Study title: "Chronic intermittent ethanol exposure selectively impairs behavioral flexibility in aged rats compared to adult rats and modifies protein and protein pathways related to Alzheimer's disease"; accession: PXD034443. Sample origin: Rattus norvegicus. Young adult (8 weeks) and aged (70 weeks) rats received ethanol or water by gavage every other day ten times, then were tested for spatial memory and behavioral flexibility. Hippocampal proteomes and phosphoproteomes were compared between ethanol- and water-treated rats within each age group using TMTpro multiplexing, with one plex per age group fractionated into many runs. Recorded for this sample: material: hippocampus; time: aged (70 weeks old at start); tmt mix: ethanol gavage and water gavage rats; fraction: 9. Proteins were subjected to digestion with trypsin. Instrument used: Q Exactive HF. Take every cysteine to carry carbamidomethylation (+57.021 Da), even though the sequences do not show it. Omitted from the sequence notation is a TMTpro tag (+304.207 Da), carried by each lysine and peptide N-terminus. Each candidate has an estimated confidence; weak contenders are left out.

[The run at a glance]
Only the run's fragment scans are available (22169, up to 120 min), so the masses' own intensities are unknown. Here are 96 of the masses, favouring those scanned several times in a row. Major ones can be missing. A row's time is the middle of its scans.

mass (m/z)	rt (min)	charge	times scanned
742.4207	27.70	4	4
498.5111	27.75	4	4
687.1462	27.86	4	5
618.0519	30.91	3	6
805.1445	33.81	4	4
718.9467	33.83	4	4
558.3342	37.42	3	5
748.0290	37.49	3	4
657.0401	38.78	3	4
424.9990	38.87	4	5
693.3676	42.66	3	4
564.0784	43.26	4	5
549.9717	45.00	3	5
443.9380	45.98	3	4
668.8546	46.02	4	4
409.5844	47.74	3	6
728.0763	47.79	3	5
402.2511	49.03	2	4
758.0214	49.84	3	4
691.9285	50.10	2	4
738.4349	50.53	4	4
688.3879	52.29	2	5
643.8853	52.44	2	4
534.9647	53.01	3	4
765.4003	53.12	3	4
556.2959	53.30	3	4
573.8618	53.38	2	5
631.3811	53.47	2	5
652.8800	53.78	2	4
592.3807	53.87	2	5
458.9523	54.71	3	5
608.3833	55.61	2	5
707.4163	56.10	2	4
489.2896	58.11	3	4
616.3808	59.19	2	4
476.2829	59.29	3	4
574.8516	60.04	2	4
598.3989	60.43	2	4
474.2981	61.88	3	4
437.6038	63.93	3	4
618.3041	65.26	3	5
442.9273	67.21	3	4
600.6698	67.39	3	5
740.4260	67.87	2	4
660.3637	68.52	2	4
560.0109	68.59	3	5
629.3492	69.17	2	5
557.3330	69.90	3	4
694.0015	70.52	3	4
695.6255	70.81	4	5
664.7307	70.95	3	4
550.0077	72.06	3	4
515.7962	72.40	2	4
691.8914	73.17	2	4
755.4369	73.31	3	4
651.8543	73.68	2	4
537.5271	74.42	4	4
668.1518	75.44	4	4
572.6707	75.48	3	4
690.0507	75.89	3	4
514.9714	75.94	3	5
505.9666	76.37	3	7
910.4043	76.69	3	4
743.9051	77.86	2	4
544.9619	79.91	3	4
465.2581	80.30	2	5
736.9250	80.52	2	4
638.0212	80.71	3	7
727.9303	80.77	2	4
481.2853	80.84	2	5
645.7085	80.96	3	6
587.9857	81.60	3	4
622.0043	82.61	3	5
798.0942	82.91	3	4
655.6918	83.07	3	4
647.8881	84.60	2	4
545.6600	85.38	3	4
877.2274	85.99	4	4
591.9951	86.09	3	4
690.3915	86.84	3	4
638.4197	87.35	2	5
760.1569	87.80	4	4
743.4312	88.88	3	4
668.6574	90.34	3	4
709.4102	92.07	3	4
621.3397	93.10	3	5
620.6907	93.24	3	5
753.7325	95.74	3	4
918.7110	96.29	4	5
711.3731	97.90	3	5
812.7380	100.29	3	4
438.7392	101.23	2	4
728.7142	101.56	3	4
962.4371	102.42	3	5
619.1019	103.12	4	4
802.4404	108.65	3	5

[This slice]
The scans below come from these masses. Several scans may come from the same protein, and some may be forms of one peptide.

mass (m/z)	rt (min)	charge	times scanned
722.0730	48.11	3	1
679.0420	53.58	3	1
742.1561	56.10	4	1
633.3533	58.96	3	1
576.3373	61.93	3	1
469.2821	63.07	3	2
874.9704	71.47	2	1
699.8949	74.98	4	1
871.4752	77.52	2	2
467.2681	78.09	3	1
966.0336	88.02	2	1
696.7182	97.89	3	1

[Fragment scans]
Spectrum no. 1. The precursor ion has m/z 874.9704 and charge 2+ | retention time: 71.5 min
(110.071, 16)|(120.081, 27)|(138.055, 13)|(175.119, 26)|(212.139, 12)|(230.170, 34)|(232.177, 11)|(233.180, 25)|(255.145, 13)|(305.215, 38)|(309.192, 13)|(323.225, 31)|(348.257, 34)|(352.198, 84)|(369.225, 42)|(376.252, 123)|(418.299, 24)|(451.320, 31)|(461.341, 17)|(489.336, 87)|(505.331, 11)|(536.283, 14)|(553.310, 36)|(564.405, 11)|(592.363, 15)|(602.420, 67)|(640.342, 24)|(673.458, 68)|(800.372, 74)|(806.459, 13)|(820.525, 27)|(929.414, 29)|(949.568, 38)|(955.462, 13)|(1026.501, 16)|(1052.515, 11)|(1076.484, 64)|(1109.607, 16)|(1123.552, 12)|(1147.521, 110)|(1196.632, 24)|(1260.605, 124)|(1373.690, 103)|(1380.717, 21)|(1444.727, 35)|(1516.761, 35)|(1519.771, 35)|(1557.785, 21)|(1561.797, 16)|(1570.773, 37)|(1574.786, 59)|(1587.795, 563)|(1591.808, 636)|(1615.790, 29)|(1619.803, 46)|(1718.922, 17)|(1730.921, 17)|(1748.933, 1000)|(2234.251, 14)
Peak identities:
Imm-F 120.081
y1 175.119
y2-NH3 255.145
tag ion 305.215
a1 348.257
y3-NH3 352.198
y3 369.225
b1 376.252
a2 461.341
b2 489.336
y5-NH3 536.283
y5 553.310
b3 602.420
y6 640.342
b4 673.458
y7 800.372
b5 820.525
y8 929.414
b6 949.568
y9 1076.484
b7 1109.607
y10 1147.521
b8 1196.632
y11 1260.605
y12 1373.690
b10 1380.717
precursor 1748.933
Assignment: AILAFECSPSPPR, probability 99%
Protein: XK-related protein 4 (Xkr4, Q5GH59)

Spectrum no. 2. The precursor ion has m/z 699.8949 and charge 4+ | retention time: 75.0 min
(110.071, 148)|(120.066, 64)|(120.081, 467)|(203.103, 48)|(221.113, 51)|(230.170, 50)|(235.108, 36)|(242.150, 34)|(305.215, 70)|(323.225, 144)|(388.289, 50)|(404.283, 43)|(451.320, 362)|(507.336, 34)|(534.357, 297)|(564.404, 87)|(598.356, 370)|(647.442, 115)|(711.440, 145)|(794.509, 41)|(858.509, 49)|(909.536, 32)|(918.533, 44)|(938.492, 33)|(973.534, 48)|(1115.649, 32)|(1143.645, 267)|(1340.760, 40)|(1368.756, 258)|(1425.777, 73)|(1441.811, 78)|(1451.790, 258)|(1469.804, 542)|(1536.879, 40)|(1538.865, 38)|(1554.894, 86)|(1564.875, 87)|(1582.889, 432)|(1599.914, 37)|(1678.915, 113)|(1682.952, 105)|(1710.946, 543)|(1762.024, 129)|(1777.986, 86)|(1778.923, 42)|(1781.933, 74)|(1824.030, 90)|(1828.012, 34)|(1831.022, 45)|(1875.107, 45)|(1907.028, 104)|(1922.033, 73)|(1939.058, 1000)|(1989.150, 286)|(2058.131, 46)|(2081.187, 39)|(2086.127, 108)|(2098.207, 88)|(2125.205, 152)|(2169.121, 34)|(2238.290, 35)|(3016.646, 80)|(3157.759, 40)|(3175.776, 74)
Peak identities:
Imm-F 120.081
internal LQ 242.150
tag ion 305.215
b1 404.283
y1 451.320
y2-CH4SO 534.357
y2 598.356
y3-CH4SO 647.442
y3 711.440
y4-CH4SO 794.509
y4 858.509
y5-CH4SO 909.536
b5 918.533
y5 973.534
a7 1115.649
b7 1143.645
a9 1340.760
b9 1368.756
a10 1441.811
b10-H2O 1451.790
b10 1469.804
y10-H2O 1538.865
a11 1554.894
b11-H2O 1564.875
b11 1582.889
a12 1682.952
b12 1710.946
b13 1824.030
b14-NH3 1922.033
b14 1939.058
a15 2058.131
b15 2086.127
Assignment: VQTERPQPQTLQLDFLM[Oxidation]K, probability 99%
Protein: Dynactin subunit 6 (Dctn6, A0A8I5Y4I3)

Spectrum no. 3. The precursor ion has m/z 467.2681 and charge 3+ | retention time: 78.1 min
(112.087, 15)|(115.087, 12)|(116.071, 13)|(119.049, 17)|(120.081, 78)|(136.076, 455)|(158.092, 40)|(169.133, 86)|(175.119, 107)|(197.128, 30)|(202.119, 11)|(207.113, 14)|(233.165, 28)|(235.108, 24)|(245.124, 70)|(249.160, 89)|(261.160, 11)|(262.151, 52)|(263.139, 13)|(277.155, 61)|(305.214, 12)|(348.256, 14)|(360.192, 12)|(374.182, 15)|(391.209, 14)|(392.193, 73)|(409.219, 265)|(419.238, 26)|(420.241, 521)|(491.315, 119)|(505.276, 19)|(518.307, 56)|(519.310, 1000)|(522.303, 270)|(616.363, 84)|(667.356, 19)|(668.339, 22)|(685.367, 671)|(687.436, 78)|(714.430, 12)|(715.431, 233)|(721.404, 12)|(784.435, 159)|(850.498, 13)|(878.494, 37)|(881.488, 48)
Peak identities:
Imm-R-NH3 112.087
Imm-F 120.081
Imm-Y 136.076
y1-NH3 158.092
internal VP-CO 169.133
y1 175.119
internal VP 197.128
internal FS-CO 207.113
internal LF-CO 233.165
internal FS 235.108
y2-NH3 245.124
internal YL-CO 249.160
internal LF 261.160
y2 262.151
internal VY 263.139
internal YL 277.155
tag ion 305.214
internal PVY 360.192
y3-H2O 391.209
y3-NH3 392.193
y3 409.219
b1 420.241
a2 491.315
y4-NH3 505.276
b2 519.310
y4 522.303
b3 616.363
y5-H2O 667.356
y5-NH3 668.339
y5 685.367
a4 687.436
b4 715.431
y6 784.435
a5 850.498
b5 878.494
y7 881.488
Assignment: DVPVYLFSR, probability 99%
Protein: RCG40012, isoform CRA_a (Pgm2l1, A6I6M0)

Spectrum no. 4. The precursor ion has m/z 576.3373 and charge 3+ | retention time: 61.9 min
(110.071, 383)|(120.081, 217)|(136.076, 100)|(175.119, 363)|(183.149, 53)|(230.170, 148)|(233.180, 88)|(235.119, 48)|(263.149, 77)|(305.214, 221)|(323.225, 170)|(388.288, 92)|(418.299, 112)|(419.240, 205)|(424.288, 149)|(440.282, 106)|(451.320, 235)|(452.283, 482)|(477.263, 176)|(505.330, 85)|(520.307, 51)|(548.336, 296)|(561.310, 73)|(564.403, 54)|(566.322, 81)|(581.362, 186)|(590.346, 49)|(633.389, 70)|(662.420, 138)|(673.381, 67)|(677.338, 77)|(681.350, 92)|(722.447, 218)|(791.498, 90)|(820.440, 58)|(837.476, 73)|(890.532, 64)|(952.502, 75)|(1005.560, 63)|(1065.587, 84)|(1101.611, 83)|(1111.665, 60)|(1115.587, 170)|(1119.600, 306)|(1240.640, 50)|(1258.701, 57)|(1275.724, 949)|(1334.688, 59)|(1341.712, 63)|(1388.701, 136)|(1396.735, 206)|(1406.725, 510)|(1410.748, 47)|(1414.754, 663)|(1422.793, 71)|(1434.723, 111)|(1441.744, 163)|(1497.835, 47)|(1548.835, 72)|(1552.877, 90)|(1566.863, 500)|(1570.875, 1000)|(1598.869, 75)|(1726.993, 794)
Peak identities:
Imm-F 120.081
y1 175.119
tag ion 305.214
y4++ 419.240
a1 424.288
b1 452.283
b3 662.420
y3 722.447
y4 837.476
b5 890.532
y5 952.502
b6 1005.560
y6 1065.587
y8-NH3 1258.701
y8 1275.724
b8 1552.877
precursor 1726.993
Assignment: FPIIDDKDR, probability 99%
Protein: Peroxiredoxin-6 (Prdx6, O35244)

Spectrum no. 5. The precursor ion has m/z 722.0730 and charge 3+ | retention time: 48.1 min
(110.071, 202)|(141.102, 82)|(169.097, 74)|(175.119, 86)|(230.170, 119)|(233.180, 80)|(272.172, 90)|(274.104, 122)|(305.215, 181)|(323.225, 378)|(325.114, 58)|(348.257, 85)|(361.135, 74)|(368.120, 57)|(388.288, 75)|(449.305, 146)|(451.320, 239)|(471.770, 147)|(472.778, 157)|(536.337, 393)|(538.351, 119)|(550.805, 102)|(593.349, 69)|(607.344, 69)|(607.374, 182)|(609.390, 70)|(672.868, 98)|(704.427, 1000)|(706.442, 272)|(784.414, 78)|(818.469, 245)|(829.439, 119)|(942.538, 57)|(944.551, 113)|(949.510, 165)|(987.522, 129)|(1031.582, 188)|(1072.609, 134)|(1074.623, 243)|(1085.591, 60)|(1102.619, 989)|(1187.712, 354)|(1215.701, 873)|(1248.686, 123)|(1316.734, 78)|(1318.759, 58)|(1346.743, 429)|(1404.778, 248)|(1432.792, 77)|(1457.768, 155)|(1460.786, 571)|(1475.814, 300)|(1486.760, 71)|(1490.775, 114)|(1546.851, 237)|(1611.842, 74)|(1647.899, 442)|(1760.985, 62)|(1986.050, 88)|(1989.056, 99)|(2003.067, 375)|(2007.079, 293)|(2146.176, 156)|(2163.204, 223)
Peak identities: none
Assignment: no reliable match

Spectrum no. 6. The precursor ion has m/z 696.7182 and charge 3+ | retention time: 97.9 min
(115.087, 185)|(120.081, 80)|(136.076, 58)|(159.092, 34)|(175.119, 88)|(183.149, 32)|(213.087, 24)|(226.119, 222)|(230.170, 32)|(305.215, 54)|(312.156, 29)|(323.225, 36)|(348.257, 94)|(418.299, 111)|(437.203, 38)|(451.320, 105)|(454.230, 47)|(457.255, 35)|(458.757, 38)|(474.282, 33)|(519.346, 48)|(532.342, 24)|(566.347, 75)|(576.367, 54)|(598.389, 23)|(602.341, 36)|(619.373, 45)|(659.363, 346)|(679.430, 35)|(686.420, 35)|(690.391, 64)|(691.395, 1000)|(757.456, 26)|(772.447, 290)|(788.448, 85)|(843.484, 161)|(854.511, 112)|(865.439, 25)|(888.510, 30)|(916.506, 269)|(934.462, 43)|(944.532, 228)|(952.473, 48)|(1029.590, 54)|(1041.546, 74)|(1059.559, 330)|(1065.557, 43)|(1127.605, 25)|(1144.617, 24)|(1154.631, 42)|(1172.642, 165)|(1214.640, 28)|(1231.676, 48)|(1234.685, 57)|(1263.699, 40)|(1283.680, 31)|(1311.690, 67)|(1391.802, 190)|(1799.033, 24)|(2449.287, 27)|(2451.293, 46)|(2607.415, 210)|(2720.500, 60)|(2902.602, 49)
Peak identities:
Imm-W 159.092
y1 175.119
internal DP 213.087
internal PQ 226.119
tag ion 305.215
b1 418.299
internal DPQL 454.230
y3-NH3 457.255
y3 474.282
b2 519.346
b3 576.367
y4 602.341
y5 659.363
b4 691.395
y6 772.447
b5 788.448
y7 843.484
a6 888.510
b6 916.506
y8 944.532
b7 1029.590
y9-H2O 1041.546
y9 1059.559
b8 1144.617
y10-H2O 1154.631
y10 1172.642
y11-NH3 1283.680
Assignment: LTGDPQLDTAIGQWLR, probability 99%
Protein: RCG40012, isoform CRA_a (Pgm2l1, A6I6M0)

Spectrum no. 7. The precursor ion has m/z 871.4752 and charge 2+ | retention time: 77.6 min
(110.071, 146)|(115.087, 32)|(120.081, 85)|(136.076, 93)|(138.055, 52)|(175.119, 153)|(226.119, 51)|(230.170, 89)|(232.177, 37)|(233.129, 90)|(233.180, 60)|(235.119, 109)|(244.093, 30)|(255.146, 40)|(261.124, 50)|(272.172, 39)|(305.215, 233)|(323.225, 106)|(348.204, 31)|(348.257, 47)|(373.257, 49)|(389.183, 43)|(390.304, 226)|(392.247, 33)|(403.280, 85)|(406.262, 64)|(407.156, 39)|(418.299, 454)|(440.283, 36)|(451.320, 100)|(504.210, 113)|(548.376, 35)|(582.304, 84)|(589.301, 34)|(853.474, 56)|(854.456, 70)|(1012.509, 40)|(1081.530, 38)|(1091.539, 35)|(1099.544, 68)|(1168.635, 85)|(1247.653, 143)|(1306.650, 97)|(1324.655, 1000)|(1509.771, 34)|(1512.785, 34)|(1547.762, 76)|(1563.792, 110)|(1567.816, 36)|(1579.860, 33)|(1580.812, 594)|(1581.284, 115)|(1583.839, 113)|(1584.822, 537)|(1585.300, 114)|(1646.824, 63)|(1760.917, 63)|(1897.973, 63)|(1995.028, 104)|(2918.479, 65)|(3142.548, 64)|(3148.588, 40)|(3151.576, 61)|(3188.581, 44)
Peak identities:
Imm-F 120.081
Imm-Y 136.076
y1 175.119
y2-NH3 255.146
y2 272.172
tag ion 305.215
a1 390.304
b1 418.299
y4 582.304
y8 1012.509
y9-H2O 1081.530
y9 1099.544
y11-H2O 1306.650
y11 1324.655
Assignment: IPQSTLSEFYPR, probability 99%
Protein: V-type proton ATPase subunit B, brain isoform (Atp6v1b2, P62815)

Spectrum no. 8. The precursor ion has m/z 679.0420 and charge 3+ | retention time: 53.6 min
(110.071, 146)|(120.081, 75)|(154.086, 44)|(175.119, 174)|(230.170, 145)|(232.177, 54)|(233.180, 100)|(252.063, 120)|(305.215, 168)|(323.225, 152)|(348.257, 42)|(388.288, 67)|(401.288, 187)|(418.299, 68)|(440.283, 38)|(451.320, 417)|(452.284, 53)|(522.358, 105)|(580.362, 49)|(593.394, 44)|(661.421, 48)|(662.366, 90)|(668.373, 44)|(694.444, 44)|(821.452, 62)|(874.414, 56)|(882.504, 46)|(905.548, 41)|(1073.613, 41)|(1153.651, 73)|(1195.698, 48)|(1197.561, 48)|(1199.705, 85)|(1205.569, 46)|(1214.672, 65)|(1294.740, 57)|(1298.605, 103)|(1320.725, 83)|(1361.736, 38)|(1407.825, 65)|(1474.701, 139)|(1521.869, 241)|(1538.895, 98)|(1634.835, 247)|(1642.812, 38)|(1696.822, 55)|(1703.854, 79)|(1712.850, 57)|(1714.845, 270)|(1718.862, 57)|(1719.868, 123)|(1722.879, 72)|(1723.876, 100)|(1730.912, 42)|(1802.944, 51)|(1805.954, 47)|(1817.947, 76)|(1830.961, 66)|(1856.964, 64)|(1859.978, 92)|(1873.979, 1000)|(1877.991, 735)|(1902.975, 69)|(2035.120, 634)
Peak identities:
Imm-F 120.081
y1 175.119
tag ion 305.215
y3 401.288
y7 821.452
y10 1197.561
b5 1214.672
y11 1298.605
b6 1361.736
b9 1634.835
precursor 2035.120
Assignment: KTSCEFTGDILR, probability 90%
Protein: V-type proton ATPase subunit B, brain isoform (Atp6v1b2, P62815)

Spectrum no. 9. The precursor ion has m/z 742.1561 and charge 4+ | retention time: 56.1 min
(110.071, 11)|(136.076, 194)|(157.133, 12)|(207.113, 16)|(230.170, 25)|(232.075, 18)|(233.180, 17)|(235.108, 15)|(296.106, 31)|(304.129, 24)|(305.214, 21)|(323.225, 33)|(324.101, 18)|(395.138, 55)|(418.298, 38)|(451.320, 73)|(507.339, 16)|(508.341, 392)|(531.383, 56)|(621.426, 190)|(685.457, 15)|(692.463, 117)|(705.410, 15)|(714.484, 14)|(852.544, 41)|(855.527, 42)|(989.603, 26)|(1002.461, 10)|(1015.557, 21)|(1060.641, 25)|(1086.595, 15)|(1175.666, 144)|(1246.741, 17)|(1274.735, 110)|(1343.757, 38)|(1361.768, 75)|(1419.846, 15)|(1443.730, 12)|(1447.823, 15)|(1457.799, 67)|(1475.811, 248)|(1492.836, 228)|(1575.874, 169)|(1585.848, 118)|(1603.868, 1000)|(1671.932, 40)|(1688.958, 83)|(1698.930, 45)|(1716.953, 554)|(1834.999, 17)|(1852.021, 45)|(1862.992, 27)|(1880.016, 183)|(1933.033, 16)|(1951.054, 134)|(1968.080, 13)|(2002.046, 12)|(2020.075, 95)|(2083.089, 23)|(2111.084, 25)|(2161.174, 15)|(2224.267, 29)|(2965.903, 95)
Peak identities:
Imm-H 110.071
Imm-Y 136.076
internal YA-CO 207.113
internal AC 232.075
internal YA 235.108
internal CY-CO 296.106
tag ion 305.214
internal CY 324.101
internal YAC 395.138
y1 451.320
y2 508.341
y3 621.426
y4 692.463
b2 852.544
y5 855.527
b3 989.603
y6 1015.557
b4 1060.641
y7 1086.595
b5 1175.666
a6 1246.741
b6 1274.735
b7-H2O 1343.757
b7 1361.768
a8 1447.823
b8-H2O 1457.799
b8 1475.811
a9 1575.874
b9-H2O 1585.848
b9 1603.868
a10 1688.958
b10-H2O 1698.930
b10 1716.953
a11 1852.021
b11-NH3 1862.992
b11 1880.016
b12-H2O 1933.033
b12 1951.054
a13 2083.089
b13 2111.084
Assignment: KDHADVSNQLYACYAIGK, probability 99%
Protein: V-type proton ATPase subunit B, brain isoform (Atp6v1b2, P62815)

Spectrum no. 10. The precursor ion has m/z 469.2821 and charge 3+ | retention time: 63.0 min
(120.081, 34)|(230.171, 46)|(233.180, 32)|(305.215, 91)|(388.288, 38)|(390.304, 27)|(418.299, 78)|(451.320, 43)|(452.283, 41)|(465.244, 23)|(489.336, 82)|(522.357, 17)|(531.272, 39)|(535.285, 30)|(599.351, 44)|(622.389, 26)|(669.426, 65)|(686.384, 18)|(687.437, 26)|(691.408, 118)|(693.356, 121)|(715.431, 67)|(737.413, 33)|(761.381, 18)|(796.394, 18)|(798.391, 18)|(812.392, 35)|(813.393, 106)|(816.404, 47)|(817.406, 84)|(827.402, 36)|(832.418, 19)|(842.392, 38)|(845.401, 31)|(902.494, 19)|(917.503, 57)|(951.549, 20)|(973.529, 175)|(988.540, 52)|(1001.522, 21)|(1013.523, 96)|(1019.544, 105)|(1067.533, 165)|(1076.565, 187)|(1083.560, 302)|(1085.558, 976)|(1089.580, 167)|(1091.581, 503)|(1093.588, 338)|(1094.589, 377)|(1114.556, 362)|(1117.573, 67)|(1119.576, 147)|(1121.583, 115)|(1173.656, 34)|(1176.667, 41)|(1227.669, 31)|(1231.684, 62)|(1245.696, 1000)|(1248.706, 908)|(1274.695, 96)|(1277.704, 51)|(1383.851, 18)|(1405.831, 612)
Peak identities:
Imm-F 120.081
tag ion 305.215
a1 390.304
b1 418.299
y1 451.320
b2 489.336
y2 522.357
y3 669.426
b4 737.413
y5 917.503
y6 988.540
precursor 1405.831
Assignment: LAPEFAK + a sodium ion in place of a proton (+21.982 Da) (site open), probability 40%
Protein: Peroxiredoxin-6 (Prdx6, O35244), if the peptide is right

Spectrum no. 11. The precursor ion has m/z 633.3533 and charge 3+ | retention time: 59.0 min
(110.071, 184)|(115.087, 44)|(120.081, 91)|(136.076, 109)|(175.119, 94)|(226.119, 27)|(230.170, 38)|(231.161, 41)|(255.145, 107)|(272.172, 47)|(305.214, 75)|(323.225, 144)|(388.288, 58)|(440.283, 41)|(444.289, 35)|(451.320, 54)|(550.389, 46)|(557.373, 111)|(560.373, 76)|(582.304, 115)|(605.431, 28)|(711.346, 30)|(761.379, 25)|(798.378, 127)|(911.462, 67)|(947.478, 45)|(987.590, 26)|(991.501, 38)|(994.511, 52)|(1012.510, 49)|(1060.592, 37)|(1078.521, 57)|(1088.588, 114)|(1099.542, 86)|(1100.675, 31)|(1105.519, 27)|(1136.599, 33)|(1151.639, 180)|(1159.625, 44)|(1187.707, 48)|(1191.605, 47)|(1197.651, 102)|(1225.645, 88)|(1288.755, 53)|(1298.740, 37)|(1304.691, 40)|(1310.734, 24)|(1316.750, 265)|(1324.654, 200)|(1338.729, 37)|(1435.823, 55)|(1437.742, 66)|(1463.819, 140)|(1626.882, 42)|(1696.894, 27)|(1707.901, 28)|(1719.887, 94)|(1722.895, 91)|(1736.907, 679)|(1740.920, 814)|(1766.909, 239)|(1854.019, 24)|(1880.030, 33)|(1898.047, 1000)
Against scan 7, this peptide measures about 156.10 Da heavier. The peaks in common include that scan's y1, y2, y4, y8, y9 and y11.
Peak identities:
Imm-F 120.081
Imm-Y 136.076
y1 175.119
b1++ 231.161
y2-NH3 255.145
y2 272.172
tag ion 305.214
b2-NH3 557.373
y4 582.304
y5 711.346
y6 798.378
y7 911.462
b6 987.590
y8 1012.510
y9 1099.542
b7 1100.675
b8 1187.707
a9 1288.755
b9-H2O 1298.740
b9 1316.750
y11 1324.654
a10 1435.823
y12 1437.742
b10 1463.819
b11 1626.882
precursor 1898.047
Assignment: RIPQSTLSEFYPR, probability 99%
Protein: V-type proton ATPase subunit B, brain isoform (Atp6v1b2, P62815)

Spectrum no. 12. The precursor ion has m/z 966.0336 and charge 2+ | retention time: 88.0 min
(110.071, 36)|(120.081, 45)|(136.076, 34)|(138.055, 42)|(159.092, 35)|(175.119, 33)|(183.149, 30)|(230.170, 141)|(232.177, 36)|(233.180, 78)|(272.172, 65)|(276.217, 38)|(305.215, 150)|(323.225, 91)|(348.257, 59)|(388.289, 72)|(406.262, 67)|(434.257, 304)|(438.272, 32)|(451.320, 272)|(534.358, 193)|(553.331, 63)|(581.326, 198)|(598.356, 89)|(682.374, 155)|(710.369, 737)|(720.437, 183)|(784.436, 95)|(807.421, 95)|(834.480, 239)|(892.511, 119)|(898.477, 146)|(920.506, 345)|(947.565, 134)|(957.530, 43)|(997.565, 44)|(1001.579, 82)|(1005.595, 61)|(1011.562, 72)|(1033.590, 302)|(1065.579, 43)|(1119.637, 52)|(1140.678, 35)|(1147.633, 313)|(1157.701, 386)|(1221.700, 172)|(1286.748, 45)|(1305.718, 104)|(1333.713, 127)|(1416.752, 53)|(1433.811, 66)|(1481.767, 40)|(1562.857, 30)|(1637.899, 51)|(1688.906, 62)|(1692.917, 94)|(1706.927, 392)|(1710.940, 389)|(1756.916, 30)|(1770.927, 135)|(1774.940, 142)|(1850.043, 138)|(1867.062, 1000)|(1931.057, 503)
Peak identities:
Imm-F 120.081
Imm-W 159.092
tag ion 305.215
a1 406.262
b1 434.257
internal PLLN 438.272
y1 451.320
y2-CH4SO 534.358
a2 553.331
b2 581.326
y2 598.356
a3 682.374
b3 710.369
y3-CH4SO 720.437
y3 784.436
b4 807.421
y4-CH4SO 834.480
a5 892.511
y4 898.477
b5 920.506
y5-CH4SO 947.565
precursor-NH3++ 957.530
a6 1005.595
y5 1011.562
b6 1033.590
a7 1119.637
b7 1147.633
y7-CH4SO 1157.701
y7 1221.700
y8-CH4SO 1286.748
a8 1305.718
b8 1333.713
b9-CH4SO 1416.752
y9-CH4SO 1433.811
precursor 1931.057
Assignment: EFEPLLNWM[Oxidation]K, probability 99%
Protein: Endoplasmin (Hsp90b1, Q66HD0)

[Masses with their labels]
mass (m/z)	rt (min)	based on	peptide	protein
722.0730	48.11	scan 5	unknown	-
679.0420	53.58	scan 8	KTSCEFTGDILR	Atp6v1b2
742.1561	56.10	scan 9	KDHADVSNQLYACYAIGK	Atp6v1b2
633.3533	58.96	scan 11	RIPQSTLSEFYPR	Atp6v1b2
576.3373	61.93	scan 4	FPIIDDKDR	Prdx6
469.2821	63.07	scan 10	LAPEFAK, carrying a sodium ion in place of a proton (+21.982 Da) at an undetermined site (only a guess)	Prdx6, if the peptide is right
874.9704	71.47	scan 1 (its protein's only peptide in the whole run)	AILAFECSPSPPR	Xkr4 (rests on one peptide)
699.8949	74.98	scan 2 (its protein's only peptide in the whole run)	VQTERPQPQTLQLDFLM[Oxidation]K	Dctn6 (rests on one peptide)
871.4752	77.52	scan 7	IPQSTLSEFYPR	Atp6v1b2
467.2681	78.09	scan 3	DVPVYLFSR	Pgm2l1
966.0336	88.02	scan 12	EFEPLLNWM[Oxidation]K	Hsp90b1
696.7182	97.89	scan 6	LTGDPQLDTAIGQWLR	Pgm2l1

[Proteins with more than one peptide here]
- Scans 3 and 6: 2 peptides of RCG40012, isoform CRA_a (Pgm2l1, A6I6M0). These scans cover residues 19-34 and 142-150 of its 621 residues.
- Scans 7, 8, 9 and 11: 4 peptides of V-type proton ATPase subunit B, brain isoform (Atp6v1b2, P62815). These scans cover residues 109-120, 413-430 and 494-506 of its 511 residues.